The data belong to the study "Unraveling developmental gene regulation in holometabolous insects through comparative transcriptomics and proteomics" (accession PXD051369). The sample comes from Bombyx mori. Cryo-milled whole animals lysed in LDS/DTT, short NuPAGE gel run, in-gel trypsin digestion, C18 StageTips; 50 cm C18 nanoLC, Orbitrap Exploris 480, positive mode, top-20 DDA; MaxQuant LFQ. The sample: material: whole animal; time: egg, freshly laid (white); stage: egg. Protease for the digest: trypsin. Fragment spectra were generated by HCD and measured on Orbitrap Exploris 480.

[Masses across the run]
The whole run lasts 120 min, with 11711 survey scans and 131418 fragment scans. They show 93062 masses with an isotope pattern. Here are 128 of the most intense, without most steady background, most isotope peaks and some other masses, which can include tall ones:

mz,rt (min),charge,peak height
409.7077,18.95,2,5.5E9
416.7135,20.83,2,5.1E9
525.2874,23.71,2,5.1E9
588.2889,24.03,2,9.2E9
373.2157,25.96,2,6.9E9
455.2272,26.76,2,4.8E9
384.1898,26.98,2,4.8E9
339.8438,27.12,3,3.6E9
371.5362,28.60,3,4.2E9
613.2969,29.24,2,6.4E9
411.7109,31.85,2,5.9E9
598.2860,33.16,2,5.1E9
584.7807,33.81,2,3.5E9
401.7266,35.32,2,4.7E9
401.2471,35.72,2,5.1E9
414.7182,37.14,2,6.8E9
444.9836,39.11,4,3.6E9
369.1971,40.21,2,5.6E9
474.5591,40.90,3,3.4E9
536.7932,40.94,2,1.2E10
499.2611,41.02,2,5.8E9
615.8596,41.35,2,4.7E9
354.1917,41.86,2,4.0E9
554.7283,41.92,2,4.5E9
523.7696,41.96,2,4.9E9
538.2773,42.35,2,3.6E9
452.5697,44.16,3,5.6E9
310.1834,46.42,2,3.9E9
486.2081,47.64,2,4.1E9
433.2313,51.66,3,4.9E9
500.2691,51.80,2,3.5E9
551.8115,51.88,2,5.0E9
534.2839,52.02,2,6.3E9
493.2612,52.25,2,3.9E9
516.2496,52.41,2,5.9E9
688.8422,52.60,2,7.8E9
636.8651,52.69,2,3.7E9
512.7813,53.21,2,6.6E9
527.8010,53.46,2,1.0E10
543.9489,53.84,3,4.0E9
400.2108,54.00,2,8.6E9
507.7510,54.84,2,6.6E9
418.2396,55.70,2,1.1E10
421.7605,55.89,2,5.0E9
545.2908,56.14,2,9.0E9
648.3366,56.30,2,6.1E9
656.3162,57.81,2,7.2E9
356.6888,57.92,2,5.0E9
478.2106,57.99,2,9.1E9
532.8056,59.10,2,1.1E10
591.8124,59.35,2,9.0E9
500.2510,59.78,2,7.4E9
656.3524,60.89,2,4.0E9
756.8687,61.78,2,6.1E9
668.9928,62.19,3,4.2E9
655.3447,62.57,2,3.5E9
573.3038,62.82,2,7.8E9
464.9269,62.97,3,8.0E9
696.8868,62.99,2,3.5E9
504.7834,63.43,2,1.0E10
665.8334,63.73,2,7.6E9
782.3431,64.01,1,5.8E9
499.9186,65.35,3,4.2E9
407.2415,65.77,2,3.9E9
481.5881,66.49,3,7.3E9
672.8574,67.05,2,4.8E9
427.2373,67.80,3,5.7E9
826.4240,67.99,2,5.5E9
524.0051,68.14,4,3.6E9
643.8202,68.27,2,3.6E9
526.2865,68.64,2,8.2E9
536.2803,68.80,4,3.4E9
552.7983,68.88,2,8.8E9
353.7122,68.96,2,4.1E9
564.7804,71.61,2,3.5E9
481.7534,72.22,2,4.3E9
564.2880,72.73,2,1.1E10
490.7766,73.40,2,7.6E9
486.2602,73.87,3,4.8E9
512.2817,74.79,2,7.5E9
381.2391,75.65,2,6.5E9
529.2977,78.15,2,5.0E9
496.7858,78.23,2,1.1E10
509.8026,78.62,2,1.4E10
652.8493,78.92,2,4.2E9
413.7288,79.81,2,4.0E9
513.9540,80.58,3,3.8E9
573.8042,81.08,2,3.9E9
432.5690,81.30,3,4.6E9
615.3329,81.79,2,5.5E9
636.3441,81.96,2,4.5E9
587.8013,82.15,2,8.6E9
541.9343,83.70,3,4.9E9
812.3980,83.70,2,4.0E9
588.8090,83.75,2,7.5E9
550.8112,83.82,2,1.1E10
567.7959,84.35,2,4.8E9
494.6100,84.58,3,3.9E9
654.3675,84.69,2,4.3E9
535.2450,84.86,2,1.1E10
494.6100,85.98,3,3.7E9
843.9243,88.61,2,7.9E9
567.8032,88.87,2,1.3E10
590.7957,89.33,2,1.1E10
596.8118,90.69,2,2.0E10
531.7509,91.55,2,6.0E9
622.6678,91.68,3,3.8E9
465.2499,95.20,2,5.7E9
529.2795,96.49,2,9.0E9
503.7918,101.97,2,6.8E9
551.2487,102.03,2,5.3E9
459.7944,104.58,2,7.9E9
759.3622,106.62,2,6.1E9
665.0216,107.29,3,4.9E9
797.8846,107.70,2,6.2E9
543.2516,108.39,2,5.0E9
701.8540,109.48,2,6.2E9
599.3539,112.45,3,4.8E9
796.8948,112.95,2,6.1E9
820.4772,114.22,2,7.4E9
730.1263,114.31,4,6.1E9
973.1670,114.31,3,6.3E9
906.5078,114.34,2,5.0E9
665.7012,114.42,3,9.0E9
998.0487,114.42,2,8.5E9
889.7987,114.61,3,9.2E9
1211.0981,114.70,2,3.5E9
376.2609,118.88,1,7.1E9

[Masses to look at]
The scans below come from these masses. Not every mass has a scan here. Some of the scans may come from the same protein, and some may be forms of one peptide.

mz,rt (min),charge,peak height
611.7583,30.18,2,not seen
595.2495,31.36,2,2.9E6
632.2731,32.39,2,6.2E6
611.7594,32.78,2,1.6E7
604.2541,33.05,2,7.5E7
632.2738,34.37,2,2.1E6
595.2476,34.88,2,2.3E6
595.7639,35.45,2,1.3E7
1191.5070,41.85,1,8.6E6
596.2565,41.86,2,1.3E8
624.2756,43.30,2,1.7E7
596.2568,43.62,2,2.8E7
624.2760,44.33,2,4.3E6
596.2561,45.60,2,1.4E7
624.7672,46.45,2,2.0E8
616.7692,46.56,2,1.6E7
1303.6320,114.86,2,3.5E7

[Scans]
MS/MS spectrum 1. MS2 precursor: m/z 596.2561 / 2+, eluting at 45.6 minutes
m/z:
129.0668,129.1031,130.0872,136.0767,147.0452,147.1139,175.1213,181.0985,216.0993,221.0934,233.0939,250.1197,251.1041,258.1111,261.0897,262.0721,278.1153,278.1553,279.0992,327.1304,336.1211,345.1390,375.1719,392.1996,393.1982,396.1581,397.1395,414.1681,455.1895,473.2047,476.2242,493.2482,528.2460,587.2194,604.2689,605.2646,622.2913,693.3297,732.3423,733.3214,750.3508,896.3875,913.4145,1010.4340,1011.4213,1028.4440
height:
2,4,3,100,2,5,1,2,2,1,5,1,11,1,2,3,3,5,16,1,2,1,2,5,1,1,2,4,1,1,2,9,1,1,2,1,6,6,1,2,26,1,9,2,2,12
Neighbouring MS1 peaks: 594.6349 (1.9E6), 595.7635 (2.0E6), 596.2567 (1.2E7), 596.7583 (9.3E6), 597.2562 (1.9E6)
Peptide matches:
1. YN(deam)YGAETNMK	99%
Source protein: Egg-specific protein (693022, Q17219)
Interpreted peaks:
  129.0668 internal-GA
  129.1031 y1-H2O
  130.0872 y1-NH3
  136.0767 Imm-Y
  147.1139 y1
  216.0993 internal-TN
  221.0934 internal-YG
  251.1041 a2
  258.1111 internal-GAE
  261.0897 b2-H2O
  262.0721 b2-NH3
  278.1553 y2
  279.0992 b2
  336.1211 internal-N(deam)YG
  375.1719 y3-NH3
  392.1996 y3
  414.1681 a3
  476.2242 y4-NH3
  493.2482 y4
  605.2646 y5-NH3
  622.2913 y5
  693.3297 y6
  732.3423 y7-H2O
  733.3214 y7-NH3
  750.3508 y7
  896.3875 y8-NH3
  913.4145 y8
  1010.4340 y9-H2O
  1011.4213 y9-NH3
  1028.4440 y9

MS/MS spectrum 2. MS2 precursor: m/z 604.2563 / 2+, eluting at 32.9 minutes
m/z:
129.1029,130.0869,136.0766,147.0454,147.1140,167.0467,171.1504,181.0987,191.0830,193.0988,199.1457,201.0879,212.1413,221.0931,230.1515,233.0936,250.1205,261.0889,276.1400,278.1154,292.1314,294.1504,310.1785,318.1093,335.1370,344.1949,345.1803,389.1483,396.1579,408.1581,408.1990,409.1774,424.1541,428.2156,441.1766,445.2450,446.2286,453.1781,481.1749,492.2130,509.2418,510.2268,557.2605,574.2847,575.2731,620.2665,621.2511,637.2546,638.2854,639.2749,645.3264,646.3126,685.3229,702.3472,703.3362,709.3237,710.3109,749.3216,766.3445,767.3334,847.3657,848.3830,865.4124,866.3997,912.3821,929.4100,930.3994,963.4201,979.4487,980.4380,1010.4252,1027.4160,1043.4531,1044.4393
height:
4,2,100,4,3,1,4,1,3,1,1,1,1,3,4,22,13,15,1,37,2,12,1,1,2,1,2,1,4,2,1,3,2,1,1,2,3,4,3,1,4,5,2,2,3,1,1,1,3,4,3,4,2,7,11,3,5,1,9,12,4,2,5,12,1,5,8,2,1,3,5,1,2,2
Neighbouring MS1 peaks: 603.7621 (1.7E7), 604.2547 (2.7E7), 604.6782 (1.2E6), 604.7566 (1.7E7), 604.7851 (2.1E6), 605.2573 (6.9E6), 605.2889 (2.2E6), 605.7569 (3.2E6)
Against scan 1, the neutral mass is about 16.00 Da heavier. Recurring here: that scan's y1. Shifted by that mass: that scan's y2 to 294.1504, y9 to 1044.4393.
Peptide matches:
1. YNYGAETN(deam)M(ox)K	99%
Source protein: Egg-specific protein (693022, Q17219)
Interpreted peaks:
  129.1029 y1-H2O
  130.0869 y1-NH3
  136.0766 Imm-Y
  147.1140 y1
  193.0988 internal-YG-CO
  201.0879 internal-AE
  221.0931 internal-YG
  230.1515 y2-CH4SO
  250.1205 a2
  261.0889 b2-NH3
  276.1400 y2-H2O
  278.1154 b2
  292.1314 internal-YGA
  294.1504 y2
  335.1370 internal-NYG
  345.1803 y3-CH4SO
  409.1774 y3
  424.1541 b3-NH3
  441.1766 b3
  446.2286 y4-CH4SO
  481.1749 b4-NH3
  492.2130 y4-H2O
  510.2268 y4
  575.2731 y5-CH4SO
  621.2511 y5-H2O
  639.2749 y5
  646.3126 y6-CH4SO
  703.3362 y7-CH4SO
  710.3109 y6
  749.3216 y7-H2O
  767.3334 y7
  866.3997 y8-CH4SO
  912.3821 y8-H2O
  930.3994 y8
  980.4380 y9-CH4SO
  1027.4160 y9-NH3
  1044.4393 y9

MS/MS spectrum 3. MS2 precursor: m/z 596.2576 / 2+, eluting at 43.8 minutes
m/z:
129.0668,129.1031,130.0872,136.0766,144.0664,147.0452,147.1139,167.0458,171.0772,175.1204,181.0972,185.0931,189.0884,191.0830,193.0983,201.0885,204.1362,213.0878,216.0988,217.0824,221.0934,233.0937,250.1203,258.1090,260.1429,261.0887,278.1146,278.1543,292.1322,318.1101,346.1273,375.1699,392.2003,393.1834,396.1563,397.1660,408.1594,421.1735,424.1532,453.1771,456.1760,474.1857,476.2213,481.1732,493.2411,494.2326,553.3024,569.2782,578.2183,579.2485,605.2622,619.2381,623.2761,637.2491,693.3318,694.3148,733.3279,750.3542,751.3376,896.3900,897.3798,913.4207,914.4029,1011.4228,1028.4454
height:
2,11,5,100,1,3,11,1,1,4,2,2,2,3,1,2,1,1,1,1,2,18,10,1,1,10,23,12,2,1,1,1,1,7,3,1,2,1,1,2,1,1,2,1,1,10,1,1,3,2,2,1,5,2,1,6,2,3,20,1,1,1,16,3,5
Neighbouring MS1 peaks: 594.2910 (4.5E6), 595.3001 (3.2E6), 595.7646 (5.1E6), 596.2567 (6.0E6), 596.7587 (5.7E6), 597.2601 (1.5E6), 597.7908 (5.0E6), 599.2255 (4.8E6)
Same precursor as scan 1, but 2 min earlier. A modification may sit on another residue here, which would move the fragments between the two sites. Recurring here: scan 1's y1, y2 and y9.
Peptide matches:
1. YNYGAETN(deam)MK	98%
Source protein: Egg-specific protein (693022, Q17219)
Interpreted peaks:
  129.0668 internal-GA
  129.1031 y1-H2O
  130.0872 y1-NH3
  136.0766 Imm-Y
  147.1139 y1
  189.0884 internal-TN(deam)-CO
  193.0983 internal-YG-CO
  201.0885 internal-AE
  217.0824 internal-TN(deam)
  221.0934 internal-YG
  250.1203 a2
  258.1090 internal-GAE
  260.1429 y2-H2O
  261.0887 b2-NH3
  278.1146 b2
  278.1543 y2
  292.1322 internal-YGA
  346.1273 internal-ETN(deam)
  375.1699 y3-H2O
  393.1834 y3
  421.1735 internal-YGAE
  424.1532 b3-NH3
  476.2213 y4-H2O
  481.1732 b4-NH3
  494.2326 y4
  605.2622 y5-H2O
  623.2761 y5
  694.3148 y6
  733.3279 y7-H2O
  751.3376 y7
  896.3900 y8-H2O
  897.3798 y8-NH3
  914.4029 y8
  1011.4228 y9-NH3
  1028.4454 y9

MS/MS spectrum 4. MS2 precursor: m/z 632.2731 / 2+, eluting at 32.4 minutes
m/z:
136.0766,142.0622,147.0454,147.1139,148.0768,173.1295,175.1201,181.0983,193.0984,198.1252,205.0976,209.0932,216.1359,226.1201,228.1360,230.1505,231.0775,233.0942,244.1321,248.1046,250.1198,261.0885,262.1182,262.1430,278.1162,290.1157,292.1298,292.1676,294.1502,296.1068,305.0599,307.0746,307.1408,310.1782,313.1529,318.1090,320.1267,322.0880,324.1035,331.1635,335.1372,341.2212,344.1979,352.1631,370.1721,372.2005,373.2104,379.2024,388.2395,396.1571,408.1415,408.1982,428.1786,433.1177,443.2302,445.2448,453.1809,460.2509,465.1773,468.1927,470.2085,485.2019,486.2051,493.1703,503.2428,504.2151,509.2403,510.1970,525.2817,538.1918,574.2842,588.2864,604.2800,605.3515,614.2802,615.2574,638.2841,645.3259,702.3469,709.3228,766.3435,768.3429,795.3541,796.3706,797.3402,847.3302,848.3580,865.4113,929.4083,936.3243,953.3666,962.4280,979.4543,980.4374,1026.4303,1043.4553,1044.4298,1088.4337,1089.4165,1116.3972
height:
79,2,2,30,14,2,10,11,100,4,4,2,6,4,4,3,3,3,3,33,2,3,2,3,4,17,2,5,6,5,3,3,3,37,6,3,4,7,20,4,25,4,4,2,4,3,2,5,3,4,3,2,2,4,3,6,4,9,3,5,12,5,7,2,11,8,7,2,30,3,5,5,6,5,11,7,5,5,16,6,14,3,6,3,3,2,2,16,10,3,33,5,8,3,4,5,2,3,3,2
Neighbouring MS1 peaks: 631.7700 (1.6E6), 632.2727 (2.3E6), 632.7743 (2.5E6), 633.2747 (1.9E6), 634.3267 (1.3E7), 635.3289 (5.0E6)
Against scan 2, this peptide measures about 56.03 Da heavier. Recurring here: that scan's y1 and y2. Shifted by that mass: scan 2's y6 to 766.3435 (y7 here).
Peptide matches:
1. (cam)-YNYGAETNM(ox)K	85%
Source protein: Egg-specific protein (693022, Q17219)
Interpreted peaks:
  136.0766 Imm-Y
  147.1139 y1
  193.0984 a1
  230.1505 y2-CH4SO
  250.1198 internal-NY-CO
  278.1162 internal-NY
  292.1298 internal-YGA
  294.1502 y2
  307.1408 a2
  318.1090 b2-NH3
  335.1372 b2
  344.1979 y3-CH4SO
  408.1982 y3
  445.2448 y4-CH4SO
  470.2085 a3
  509.2403 y4
  538.1918 b4-NH3
  574.2842 y5-CH4SO
  638.2841 y5
  645.3259 y6-CH4SO
  702.3469 y7-CH4SO
  709.3228 y6
  766.3435 y7
  865.4113 y8-CH4SO
  929.4083 y8
  953.3666 b8-NH3
  979.4543 y9-CH4SO
  1026.4303 y9-NH3
  1043.4553 y9

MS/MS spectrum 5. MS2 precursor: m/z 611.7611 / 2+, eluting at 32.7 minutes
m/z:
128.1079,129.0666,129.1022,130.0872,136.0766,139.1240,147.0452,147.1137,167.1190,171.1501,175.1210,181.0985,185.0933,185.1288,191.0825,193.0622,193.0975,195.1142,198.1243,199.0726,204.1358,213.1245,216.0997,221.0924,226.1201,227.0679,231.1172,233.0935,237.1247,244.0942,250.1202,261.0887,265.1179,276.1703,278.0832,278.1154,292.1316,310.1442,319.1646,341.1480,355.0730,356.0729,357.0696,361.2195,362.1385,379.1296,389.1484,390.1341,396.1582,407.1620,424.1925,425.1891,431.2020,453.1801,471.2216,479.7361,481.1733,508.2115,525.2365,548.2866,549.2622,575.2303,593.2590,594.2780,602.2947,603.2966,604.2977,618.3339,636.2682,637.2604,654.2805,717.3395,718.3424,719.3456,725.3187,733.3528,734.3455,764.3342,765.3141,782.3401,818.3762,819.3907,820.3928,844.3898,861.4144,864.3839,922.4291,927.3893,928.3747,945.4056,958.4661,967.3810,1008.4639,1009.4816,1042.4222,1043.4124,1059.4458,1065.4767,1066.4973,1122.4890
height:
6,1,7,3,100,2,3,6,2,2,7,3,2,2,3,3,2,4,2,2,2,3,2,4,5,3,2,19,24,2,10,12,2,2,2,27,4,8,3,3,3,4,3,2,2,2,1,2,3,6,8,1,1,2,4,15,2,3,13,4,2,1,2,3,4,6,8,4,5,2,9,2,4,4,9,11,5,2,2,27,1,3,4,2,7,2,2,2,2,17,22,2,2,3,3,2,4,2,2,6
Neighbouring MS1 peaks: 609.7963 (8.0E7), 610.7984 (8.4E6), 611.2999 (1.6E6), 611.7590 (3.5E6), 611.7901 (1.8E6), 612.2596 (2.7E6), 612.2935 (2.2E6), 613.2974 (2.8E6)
Relative to scan 3, this peptide measures about 31.01 Da heavier. Recurring here: scan 3's b2 and y1. Shifted by that mass: scan 3's y3 to 424.1925, y4 to 525.2365, y5 to 654.2805, y6 to 725.3187, y7 to 782.3401.
Peptide matches:
1. YNYGAETNM(diox)K	90%
Source protein: Egg-specific protein (693022, Q17219)
Interpreted peaks:
  129.0666 internal-GA
  129.1022 y1-H2O
  130.0872 y1-NH3
  136.0766 Imm-Y
  147.1137 y1
  193.0975 internal-YG-CO
  216.0997 internal-TN
  221.0924 internal-YG
  250.1202 a2
  261.0887 b2-NH3
  278.0832 internal-NM(diox)
  278.1154 b2
  292.1316 internal-YGA
  310.1442 y2
  379.1296 internal-TNM(diox)
  407.1620 y3-NH3
  424.1925 y3
  481.1733 b4-NH3
  508.2115 y4-NH3
  525.2365 y4
  636.2682 y5-H2O
  637.2604 y5-NH3
  654.2805 y5
  725.3187 y6
  764.3342 y7-H2O
  765.3141 y7-NH3
  782.3401 y7
  927.3893 y8-H2O
  928.3747 y8-NH3
  945.4056 y8
  1042.4222 y9-NH3
  1059.4458 y9

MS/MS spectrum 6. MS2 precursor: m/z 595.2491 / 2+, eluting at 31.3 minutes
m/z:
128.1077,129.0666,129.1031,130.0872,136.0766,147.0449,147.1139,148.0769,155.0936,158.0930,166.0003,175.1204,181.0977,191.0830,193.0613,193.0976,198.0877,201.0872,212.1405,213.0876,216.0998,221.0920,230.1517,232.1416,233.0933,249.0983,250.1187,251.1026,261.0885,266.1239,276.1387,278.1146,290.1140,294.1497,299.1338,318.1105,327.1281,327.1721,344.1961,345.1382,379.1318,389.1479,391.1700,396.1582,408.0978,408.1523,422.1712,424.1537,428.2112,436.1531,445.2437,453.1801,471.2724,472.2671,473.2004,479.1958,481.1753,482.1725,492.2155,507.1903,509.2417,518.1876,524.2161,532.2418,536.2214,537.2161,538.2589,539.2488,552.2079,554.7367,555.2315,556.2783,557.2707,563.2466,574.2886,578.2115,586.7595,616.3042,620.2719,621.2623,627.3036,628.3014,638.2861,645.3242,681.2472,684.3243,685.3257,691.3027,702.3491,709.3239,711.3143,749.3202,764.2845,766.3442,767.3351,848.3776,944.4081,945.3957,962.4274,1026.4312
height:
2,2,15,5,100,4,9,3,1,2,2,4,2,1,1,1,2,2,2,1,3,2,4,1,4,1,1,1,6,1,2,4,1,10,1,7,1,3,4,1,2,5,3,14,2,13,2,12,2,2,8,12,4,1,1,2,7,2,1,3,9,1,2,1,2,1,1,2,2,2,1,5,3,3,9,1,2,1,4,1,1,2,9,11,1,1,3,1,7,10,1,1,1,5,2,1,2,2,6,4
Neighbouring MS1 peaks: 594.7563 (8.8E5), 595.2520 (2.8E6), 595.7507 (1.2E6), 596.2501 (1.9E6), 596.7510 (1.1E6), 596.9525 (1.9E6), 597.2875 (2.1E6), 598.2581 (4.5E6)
Relative to scan 4, this peptide measures about 74.05 Da lighter. The peaks in common include scan 4's y1, y2, y4, y5, y6 and y7. Moved by the same mass: scan 4's b2 to 261.0885.
Peptide matches:
1. YN(-nh3)YGAETNM(ox)K	70%
Source protein: Egg-specific protein (693022, Q17219), if the peptide is right
Interpreted peaks:
  129.0666 internal-GA
  129.1031 y1-H2O
  130.0872 y1-NH3
  136.0766 Imm-Y
  147.1139 y1
  193.0976 internal-YG-CO
  198.0877 internal-TN-H2O
  201.0872 internal-AE
  216.0998 internal-TN
  221.0920 internal-YG
  230.1517 y2-CH4SO
  233.0933 a2
  261.0885 b2
  276.1387 y2-H2O
  294.1497 y2
  318.1105 internal-N(-nh3)YG
  344.1961 y3-CH4SO
  389.1479 internal-N(-nh3)YGA
  391.1700 y3-NH3
  396.1582 a3
  424.1537 b3
  445.2437 y4-CH4SO
  453.1801 a4
  481.1753 b4
  492.2155 y4-NH3
  509.2417 y4
  524.2161 a5
  552.2079 b5
  563.2466 parent-CH4SO²⁺
  574.2886 y5-CH4SO
  620.2719 y5-H2O
  621.2623 y5-NH3
  638.2861 y5
  645.3242 y6-CH4SO
  702.3491 y7-CH4SO
  709.3239 y6
  749.3202 y7-NH3
  766.3442 y7
  962.4274 y9-CH4SO
  1026.4312 y9

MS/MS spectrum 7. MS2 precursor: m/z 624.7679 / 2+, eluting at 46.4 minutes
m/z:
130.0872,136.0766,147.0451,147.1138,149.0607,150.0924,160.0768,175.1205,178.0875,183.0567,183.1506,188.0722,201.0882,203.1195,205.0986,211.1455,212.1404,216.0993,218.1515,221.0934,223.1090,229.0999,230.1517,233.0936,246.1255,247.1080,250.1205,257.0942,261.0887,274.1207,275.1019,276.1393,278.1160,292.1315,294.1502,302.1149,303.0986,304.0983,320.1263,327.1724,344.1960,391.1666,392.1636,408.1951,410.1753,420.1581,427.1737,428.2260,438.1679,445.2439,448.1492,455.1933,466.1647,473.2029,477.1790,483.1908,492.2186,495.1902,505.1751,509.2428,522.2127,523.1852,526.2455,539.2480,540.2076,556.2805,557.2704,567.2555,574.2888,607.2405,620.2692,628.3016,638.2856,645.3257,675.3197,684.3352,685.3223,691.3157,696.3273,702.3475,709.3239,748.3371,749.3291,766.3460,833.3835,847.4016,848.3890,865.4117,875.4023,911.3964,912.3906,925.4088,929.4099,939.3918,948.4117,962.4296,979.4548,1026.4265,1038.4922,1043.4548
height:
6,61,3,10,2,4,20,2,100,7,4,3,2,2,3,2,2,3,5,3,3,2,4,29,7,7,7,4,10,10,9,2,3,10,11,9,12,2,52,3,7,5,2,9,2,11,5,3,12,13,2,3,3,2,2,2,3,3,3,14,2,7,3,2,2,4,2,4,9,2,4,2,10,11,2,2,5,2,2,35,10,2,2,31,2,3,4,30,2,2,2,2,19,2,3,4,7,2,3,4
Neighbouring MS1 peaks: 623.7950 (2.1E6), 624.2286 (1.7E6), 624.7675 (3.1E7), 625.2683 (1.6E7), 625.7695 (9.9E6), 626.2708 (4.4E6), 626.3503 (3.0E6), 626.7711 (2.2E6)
Against scan 4, this peptide measures about 15.01 Da lighter. Shared peaks include scan 4's y2, y3, y4, y5, y6, y7, y8 and y9. Moved by the same mass: that scan's b2 to 320.1263.
Peptide matches:
1. (ac)-YNYGAETNM(ox)K	75%
Source protein: Egg-specific protein (693022, Q17219), if the peptide is right
Interpreted peaks:
  130.0872 y1-NH3
  136.0766 Imm-Y
  147.1138 y1
  178.0875 a1
  201.0882 internal-AE
  216.0993 internal-TN
  221.0934 internal-YG
  230.1517 y2-CH4SO
  250.1205 internal-NY-CO
  276.1393 y2-H2O
  278.1160 internal-NY
  292.1315 a2
  294.1502 y2
  302.1149 b2-H2O
  303.0986 b2-NH3
  320.1263 b2
  344.1960 y3-CH4SO
  391.1666 y3-NH3
  408.1951 y3
  445.2439 y4-CH4SO
  455.1933 a3
  466.1647 b3-NH3
  483.1908 b3
  492.2186 y4-NH3
  509.2428 y4
  523.1852 b4-NH3
  540.2076 b4
  574.2888 y5-CH4SO
  620.2692 y5-H2O
  638.2856 y5
  645.3257 y6-CH4SO
  691.3157 y6-H2O
  702.3475 y7-CH4SO
  709.3239 y6
  748.3371 y7-H2O
  766.3460 y7
  865.4117 y8-CH4SO
  911.3964 y8-H2O
  912.3906 y8-NH3
  929.4099 y8
  979.4548 y9-CH4SO
  1026.4265 y9-NH3
  1043.4548 y9

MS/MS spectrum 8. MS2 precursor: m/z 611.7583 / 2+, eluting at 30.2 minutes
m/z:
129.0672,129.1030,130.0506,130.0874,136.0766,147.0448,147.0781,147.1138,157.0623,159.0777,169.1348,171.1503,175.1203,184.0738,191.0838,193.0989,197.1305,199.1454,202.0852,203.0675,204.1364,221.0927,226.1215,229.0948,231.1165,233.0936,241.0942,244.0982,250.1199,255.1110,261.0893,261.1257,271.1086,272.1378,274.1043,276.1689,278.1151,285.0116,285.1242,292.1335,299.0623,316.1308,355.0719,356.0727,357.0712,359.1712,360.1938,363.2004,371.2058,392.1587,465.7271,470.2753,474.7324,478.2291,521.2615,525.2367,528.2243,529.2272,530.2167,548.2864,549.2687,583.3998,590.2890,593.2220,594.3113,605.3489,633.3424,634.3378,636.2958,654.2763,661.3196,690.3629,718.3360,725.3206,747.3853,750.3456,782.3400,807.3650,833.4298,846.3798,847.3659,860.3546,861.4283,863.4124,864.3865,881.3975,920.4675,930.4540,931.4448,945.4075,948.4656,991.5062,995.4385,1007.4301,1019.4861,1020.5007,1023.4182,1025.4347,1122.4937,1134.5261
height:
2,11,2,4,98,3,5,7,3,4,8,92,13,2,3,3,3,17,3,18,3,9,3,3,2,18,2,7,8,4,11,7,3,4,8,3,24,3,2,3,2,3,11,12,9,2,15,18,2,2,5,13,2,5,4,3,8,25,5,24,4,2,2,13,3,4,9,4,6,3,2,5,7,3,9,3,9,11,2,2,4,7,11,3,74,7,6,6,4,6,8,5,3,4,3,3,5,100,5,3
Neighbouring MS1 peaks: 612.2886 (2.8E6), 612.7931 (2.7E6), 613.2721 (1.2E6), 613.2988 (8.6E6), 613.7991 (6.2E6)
The same precursor as scan 5, but 3 min earlier. Shared peaks include scan 5's b2, y1, y4, y5, y6, y7 and y8.
Peptide matches:
1. YNYGAETNM(diox)K	75%
Source protein: Egg-specific protein (693022, Q17219), if the peptide is right
Interpreted peaks:
  129.1030 y1-H2O
  130.0874 y1-NH3
  136.0766 Imm-Y
  147.1138 y1
  250.1199 a2
  261.0893 b2-NH3
  278.1151 b2
  292.1335 y2-H2O
  525.2367 y4
  654.2763 y5
  725.3206 y6
  782.3400 y7
  945.4075 y8

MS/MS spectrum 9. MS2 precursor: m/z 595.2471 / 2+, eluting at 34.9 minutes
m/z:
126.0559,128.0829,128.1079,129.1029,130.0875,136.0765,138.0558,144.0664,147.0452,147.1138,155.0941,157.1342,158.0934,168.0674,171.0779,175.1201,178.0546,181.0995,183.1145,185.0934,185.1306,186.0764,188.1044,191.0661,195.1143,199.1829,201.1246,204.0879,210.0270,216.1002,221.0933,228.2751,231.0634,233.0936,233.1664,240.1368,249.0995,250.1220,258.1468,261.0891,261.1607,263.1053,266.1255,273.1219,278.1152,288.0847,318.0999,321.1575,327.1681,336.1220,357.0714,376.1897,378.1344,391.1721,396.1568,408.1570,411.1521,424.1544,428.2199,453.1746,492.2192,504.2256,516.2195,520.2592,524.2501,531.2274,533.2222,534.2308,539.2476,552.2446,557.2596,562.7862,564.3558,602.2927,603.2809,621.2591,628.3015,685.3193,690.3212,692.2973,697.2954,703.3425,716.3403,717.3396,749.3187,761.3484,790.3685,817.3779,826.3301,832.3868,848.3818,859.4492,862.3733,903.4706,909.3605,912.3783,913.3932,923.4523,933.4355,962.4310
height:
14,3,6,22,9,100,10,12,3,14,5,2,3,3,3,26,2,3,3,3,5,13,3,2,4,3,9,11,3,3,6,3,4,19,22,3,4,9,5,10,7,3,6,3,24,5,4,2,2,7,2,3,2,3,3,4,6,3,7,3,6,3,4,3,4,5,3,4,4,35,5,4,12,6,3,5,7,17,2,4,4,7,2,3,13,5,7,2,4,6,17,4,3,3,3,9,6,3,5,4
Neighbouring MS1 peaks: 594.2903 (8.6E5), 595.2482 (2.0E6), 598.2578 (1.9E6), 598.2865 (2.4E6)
Against scan 2, the neutral mass is about 18.02 Da lighter. Recurring here: scan 2's b2 and y1. Moved by the same mass: that scan's y4 to 492.2192, y5 to 621.2591, y6 to 692.2973, y7 to 749.3187, y8 to 912.3783.
Peptide matches:
1. YNYGAETN(-nh3)M(ox)K	75%
Source protein: Egg-specific protein (693022, Q17219), if the peptide is right
Interpreted peaks:
  129.1029 y1-H2O
  130.0875 y1-NH3
  136.0765 Imm-Y
  147.1138 y1
  250.1220 a2
  261.0891 b2-NH3
  278.1152 b2
  327.1681 y3-CH4SO
  424.1544 b3-NH3
  428.2199 y4-CH4SO
  492.2192 y4
  557.2596 y5-CH4SO
  621.2591 y5
  628.3015 y6-CH4SO
  685.3193 y7-CH4SO
  692.2973 y6
  749.3187 y7
  848.3818 y8-CH4SO
  912.3783 y8
  962.4310 y9-CH4SO

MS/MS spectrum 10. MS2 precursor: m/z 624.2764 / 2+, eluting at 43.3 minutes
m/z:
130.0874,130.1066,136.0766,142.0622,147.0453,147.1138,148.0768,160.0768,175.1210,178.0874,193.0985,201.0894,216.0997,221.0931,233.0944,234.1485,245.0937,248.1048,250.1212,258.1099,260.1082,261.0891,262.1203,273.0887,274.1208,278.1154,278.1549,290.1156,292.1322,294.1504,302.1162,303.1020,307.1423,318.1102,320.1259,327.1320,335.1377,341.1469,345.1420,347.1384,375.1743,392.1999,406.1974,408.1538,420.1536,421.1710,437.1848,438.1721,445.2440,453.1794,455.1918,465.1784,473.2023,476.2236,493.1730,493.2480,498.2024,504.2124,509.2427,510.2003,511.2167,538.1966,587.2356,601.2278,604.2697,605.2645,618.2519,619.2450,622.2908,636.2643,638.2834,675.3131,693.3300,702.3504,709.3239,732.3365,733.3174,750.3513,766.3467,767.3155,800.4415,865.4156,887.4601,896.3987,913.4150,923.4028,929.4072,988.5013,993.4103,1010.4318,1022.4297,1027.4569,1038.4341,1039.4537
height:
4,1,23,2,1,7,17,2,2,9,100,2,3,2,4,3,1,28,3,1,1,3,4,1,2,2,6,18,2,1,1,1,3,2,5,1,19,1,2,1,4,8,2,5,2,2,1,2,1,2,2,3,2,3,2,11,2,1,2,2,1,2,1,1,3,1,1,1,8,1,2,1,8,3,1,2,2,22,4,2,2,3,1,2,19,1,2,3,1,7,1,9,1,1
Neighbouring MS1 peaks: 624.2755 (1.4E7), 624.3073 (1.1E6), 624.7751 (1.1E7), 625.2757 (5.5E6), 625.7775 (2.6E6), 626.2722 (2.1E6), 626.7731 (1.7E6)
Against scan 4, this peptide measures about 15.99 Da lighter. Shared peaks include that scan's b2 and y1. Shifted by that mass: scan 4's y2 to 278.1549, y3 to 392.1999, y4 to 493.2480, y5 to 622.2908, y6 to 693.3300.
Peptide matches:
1. (cam)-YNYGAETNMK	85%
Source protein: Egg-specific protein (693022, Q17219)
Interpreted peaks:
  130.0874 y1-NH3
  136.0766 Imm-Y
  147.1138 y1
  193.0985 a1
  201.0894 internal-AE
  216.0997 internal-TN
  221.0931 b1
  250.1212 internal-NY-CO
  258.1099 internal-GAE
  278.1154 internal-NY
  278.1549 y2
  292.1322 internal-YGA
  307.1423 a2
  318.1102 b2-NH3
  327.1320 internal-ETN-H2O
  335.1377 b2
  345.1420 internal-ETN
  347.1384 internal-TNM
  375.1743 y3-NH3
  392.1999 y3
  476.2236 y4-NH3
  493.2480 y4
  498.2024 b3
  538.1966 b4-NH3
  605.2645 y5-NH3
  622.2908 y5
  675.3131 y6-H2O
  693.3300 y6
  732.3365 y7-H2O
  733.3174 y7-NH3
  750.3513 y7
  913.4150 y8
  1010.4318 y9-NH3
  1027.4569 y9

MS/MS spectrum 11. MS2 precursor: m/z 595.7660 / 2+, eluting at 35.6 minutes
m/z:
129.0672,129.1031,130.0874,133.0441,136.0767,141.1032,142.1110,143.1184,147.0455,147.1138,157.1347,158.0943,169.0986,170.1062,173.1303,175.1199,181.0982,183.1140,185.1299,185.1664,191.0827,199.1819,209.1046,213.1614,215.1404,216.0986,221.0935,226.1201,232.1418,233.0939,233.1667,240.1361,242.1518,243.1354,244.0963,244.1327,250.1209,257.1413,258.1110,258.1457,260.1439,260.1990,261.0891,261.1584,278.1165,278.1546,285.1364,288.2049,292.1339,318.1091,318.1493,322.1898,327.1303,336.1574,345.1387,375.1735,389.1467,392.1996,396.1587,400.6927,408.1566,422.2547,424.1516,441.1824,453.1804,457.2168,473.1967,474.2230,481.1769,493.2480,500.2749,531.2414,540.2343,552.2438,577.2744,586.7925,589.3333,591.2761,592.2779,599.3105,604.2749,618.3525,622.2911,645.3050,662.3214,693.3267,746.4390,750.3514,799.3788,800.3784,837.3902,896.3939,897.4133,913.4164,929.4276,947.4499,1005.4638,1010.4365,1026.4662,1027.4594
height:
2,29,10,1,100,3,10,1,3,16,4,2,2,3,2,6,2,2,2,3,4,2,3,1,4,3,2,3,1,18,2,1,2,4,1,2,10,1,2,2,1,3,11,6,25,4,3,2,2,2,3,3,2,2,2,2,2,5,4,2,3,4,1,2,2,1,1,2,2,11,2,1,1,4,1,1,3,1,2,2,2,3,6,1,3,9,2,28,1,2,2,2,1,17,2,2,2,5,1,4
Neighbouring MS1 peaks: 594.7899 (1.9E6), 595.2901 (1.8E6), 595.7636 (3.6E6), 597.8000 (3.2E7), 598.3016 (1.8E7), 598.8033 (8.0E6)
Compared with scan 10, this peptide measures about 57.02 Da lighter. Shared peaks include that scan's y2, y3, y4, y5, y6, y7, y8 and y9. Moved by the same mass: scan 10's b2 to 278.1165, b3 to 441.1824.
Peptide matches:
1. YNYGAETNMK	99%
Source protein: Egg-specific protein (693022, Q17219)
Interpreted peaks:
  129.0672 internal-GA
  129.1031 y1-H2O
  130.0874 y1-NH3
  136.0767 Imm-Y
  147.1138 y1
  216.0986 internal-TN
  221.0935 internal-YG
  250.1209 a2
  258.1110 internal-GAE
  260.1439 y2-H2O
  261.0891 b2-NH3
  278.1165 b2
  278.1546 y2
  292.1339 internal-YGA
  375.1735 y3-NH3
  392.1996 y3
  424.1516 b3-NH3
  441.1824 b3
  457.2168 y8²⁺
  481.1769 b4-NH3
  493.2480 y4
  604.2749 y5-H2O
  622.2911 y5
  693.3267 y6
  750.3514 y7
  896.3939 y8-NH3
  913.4164 y8
  1010.4365 y9-NH3
  1027.4594 y9

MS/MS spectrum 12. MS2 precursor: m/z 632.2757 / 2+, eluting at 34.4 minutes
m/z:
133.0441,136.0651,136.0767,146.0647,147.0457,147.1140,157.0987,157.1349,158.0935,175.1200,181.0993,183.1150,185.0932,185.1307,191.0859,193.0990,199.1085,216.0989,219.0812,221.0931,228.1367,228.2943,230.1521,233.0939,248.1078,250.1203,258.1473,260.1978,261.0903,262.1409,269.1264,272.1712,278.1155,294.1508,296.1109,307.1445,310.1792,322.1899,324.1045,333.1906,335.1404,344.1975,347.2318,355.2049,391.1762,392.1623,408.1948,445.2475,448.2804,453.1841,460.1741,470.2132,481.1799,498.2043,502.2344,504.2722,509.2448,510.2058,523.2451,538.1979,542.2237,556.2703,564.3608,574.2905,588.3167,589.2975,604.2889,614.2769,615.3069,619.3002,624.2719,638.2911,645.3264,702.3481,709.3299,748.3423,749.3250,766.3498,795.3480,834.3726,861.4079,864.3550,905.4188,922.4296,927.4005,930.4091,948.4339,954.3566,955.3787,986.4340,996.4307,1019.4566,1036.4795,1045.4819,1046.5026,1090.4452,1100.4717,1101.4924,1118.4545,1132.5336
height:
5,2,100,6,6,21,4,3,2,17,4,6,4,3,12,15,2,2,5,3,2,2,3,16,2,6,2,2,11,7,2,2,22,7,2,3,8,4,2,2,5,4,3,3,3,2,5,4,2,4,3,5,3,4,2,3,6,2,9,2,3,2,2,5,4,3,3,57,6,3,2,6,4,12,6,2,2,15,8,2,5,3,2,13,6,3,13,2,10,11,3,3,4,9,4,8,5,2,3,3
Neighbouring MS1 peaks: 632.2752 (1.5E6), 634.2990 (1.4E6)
Peptide matches: none found

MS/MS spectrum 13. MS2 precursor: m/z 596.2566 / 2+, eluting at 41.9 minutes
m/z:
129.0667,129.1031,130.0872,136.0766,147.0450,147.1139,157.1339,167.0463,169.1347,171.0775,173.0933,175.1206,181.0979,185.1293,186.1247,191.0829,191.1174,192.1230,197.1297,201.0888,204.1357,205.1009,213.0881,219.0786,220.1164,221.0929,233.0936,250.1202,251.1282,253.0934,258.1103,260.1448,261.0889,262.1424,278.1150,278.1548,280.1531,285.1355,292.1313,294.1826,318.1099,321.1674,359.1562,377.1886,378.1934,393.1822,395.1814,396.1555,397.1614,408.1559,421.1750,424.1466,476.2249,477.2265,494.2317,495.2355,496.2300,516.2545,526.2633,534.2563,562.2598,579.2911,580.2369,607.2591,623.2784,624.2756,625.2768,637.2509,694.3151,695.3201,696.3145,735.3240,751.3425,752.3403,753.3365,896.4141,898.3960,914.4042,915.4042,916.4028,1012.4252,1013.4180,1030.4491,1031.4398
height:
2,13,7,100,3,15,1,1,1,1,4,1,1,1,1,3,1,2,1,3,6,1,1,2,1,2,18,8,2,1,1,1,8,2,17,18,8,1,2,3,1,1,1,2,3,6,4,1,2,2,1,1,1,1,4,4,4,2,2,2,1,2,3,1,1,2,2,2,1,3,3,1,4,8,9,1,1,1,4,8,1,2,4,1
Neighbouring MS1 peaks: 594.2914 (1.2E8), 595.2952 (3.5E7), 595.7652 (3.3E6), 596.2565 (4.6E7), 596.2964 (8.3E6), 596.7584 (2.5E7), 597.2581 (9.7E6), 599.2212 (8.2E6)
Same precursor as scan 3, but 2 min earlier. The peaks in common include that scan's y1, y2, y3, y4, y5, y6, y7 and y8.
Peptide matches:
1. YNYGAETN(deam)MK	99%
Source protein: Egg-specific protein (693022, Q17219)
Interpreted peaks:
  129.0667 internal-GA
  129.1031 y1-H2O
  130.0872 y1-NH3
  136.0766 Imm-Y
  147.1139 y1
  173.0933 internal-AE-CO
  201.0888 internal-AE
  221.0929 internal-YG
  250.1202 a2
  258.1103 internal-GAE
  260.1448 y2-H2O
  261.0889 b2-NH3
  278.1150 b2
  278.1548 y2
  292.1313 internal-YGA
  359.1562 internal-GAET
  393.1822 y3
  421.1750 internal-YGAE
  424.1466 b3-NH3
  476.2249 y4-H2O
  494.2317 y4
  623.2784 y5
  694.3151 y6
  751.3425 y7
  914.4042 y8

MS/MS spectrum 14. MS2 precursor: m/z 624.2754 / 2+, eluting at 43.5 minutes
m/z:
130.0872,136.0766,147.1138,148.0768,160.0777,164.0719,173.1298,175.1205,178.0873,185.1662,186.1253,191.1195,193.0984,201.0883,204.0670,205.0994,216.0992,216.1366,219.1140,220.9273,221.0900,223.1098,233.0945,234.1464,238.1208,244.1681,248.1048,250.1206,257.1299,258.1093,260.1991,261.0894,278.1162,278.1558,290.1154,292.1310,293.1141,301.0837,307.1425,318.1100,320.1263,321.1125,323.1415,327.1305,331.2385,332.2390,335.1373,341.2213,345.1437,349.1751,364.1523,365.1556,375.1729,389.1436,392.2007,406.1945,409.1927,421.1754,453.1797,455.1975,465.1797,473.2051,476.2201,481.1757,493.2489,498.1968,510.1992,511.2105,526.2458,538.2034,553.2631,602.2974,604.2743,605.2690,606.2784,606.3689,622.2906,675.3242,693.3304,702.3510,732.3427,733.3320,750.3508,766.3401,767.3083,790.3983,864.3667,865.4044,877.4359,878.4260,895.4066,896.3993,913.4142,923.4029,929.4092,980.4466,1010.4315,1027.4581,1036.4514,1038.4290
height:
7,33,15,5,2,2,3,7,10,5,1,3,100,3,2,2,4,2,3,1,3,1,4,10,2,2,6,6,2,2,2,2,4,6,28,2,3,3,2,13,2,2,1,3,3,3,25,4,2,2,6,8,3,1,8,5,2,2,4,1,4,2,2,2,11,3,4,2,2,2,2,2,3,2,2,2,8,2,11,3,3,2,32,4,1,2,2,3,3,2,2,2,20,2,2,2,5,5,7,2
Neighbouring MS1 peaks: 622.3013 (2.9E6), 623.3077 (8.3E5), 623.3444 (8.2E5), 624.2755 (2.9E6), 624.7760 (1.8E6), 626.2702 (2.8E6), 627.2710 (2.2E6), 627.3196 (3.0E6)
Same precursor as scan 10 and at about the same time. The peaks in common include that scan's y2, y3, y4, y5, y6, y7, y8 and y9.
Peptide matches:
1. (cam)-YNYGAETNMK	60%
Source protein: Egg-specific protein (693022, Q17219), if the peptide is right
Interpreted peaks:
  130.0872 y1-NH3
  136.0766 Imm-Y
  147.1138 y1
  193.0984 a1
  201.0883 internal-AE
  216.0992 internal-TN
  250.1206 internal-NY-CO
  258.1093 internal-GAE
  278.1162 internal-NY
  278.1558 y2
  292.1310 internal-YGA
  307.1425 a2
  318.1100 b2-NH3
  327.1305 internal-ETN-H2O
  335.1373 b2
  345.1437 internal-ETN
  375.1729 y3-NH3
  392.2007 y3
  421.1754 internal-YGAE
  476.2201 y4-NH3
  481.1757 b3-NH3
  493.2489 y4
  498.1968 b3
  604.2743 y5-H2O
  605.2690 y5-NH3
  622.2906 y5
  675.3242 y6-H2O
  693.3304 y6
  732.3427 y7-H2O
  750.3508 y7
  895.4066 y8-H2O
  913.4142 y8
  1010.4315 y9-NH3
  1027.4581 y9

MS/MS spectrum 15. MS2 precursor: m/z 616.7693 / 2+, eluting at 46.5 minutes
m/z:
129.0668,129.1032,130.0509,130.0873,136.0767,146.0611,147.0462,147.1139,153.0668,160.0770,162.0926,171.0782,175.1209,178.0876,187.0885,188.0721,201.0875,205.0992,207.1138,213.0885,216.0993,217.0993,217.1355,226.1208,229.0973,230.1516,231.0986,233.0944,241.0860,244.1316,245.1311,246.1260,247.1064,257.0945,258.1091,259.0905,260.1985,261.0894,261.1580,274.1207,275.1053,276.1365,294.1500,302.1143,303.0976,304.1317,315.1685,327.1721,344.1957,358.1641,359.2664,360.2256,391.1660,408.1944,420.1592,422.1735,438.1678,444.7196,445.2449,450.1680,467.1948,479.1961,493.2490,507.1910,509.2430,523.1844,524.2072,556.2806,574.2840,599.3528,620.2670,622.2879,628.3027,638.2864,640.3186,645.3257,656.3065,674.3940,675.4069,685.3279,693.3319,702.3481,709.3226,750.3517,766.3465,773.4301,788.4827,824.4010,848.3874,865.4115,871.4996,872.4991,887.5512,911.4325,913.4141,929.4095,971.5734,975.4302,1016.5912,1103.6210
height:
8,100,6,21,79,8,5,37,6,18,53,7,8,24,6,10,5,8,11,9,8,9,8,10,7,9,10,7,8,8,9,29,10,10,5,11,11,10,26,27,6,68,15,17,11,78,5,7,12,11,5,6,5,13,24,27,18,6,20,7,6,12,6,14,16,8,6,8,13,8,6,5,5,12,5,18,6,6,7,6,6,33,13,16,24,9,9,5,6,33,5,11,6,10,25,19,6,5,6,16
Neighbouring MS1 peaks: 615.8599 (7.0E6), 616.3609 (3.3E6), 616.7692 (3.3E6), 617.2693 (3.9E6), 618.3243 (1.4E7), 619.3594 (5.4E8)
Compared with scan 4, this peptide measures about 31.01 Da lighter. Shared peaks include that scan's y1, y2, y3, y4, y5, y6, y7 and y8. Shifted by that mass: that scan's b2 to 304.1317.
Peptide matches:
1. (+26)-YNYGAETNM(ox)K	85%
Source protein: Egg-specific protein (693022, Q17219)
Interpreted peaks:
  129.1032 y1-H2O
  130.0873 y1-NH3
  136.0767 Imm-Y
  147.1139 y1
  162.0926 a1
  230.1516 y2-CH4SO
  258.1091 internal-GAE
  276.1365 a2
  294.1500 y2
  304.1317 b2
  344.1957 y3-CH4SO
  391.1660 y3-NH3
  408.1944 y3
  445.2449 y4-CH4SO
  450.1680 b3-NH3
  467.1948 b3
  507.1910 b4-NH3
  509.2430 y4
  574.2840 y5-CH4SO
  638.2864 y5
  645.3257 y6-CH4SO
  702.3481 y7-CH4SO
  709.3226 y6
  766.3465 y7
  865.4115 y8-CH4SO
  929.4095 y8

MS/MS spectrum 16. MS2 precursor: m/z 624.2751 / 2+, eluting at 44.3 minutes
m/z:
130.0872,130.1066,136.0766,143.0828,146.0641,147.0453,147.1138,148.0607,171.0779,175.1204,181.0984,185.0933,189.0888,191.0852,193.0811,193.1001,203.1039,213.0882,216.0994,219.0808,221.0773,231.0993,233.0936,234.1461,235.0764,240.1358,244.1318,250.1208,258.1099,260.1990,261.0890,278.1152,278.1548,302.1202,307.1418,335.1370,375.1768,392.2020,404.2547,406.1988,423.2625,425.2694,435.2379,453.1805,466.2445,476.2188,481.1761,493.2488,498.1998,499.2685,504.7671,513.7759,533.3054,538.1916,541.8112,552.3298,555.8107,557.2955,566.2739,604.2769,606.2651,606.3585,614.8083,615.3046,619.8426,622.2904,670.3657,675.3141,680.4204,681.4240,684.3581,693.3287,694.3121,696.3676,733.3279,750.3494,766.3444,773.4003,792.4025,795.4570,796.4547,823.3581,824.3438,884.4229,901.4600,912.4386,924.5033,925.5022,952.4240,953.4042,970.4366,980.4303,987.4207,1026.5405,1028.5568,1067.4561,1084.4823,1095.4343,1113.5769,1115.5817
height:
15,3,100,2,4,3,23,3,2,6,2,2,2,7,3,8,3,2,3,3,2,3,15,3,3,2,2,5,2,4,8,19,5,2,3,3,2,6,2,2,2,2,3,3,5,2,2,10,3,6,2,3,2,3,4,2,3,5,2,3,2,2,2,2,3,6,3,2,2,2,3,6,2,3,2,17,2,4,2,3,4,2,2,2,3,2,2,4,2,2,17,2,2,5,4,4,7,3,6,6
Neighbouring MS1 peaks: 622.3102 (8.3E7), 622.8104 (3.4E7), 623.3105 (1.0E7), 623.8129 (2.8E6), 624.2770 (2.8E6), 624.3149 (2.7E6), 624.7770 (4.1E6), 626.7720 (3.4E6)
Peptide matches: unknown

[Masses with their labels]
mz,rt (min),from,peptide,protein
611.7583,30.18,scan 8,YNYGAETNM(diox)K (uncertain),"Egg-specific protein (Q17219), if the peptide is right"
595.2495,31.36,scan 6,YN(-nh3)YGAETNM(ox)K (uncertain),"Egg-specific protein (Q17219), if the peptide is right"
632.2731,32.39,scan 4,(cam)-YNYGAETNM(ox)K,Egg-specific protein (Q17219)
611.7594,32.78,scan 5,YNYGAETNM(diox)K,Egg-specific protein (Q17219)
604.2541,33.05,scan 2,YNYGAETN(deam)M(ox)K,Egg-specific protein (Q17219)
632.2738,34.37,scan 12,no label,-
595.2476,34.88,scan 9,YNYGAETN(-nh3)M(ox)K (uncertain),"Egg-specific protein (Q17219), if the peptide is right"
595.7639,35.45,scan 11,YNYGAETNMK,Egg-specific protein (Q17219)
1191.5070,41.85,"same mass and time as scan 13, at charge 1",YNYGAETN(deam)MK,Egg-specific protein (Q17219)
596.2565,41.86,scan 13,YNYGAETN(deam)MK,Egg-specific protein (Q17219)
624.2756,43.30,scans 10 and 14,(cam)-YNYGAETNMK,Egg-specific protein (Q17219)
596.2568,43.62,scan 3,YNYGAETN(deam)MK,Egg-specific protein (Q17219)
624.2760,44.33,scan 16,no label,-
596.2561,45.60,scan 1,YN(deam)YGAETNMK,Egg-specific protein (Q17219)
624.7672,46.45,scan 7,(ac)-YNYGAETNM(ox)K (uncertain),"Egg-specific protein (Q17219), if the peptide is right"
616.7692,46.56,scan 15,(+26)-YNYGAETNM(ox)K,Egg-specific protein (Q17219)
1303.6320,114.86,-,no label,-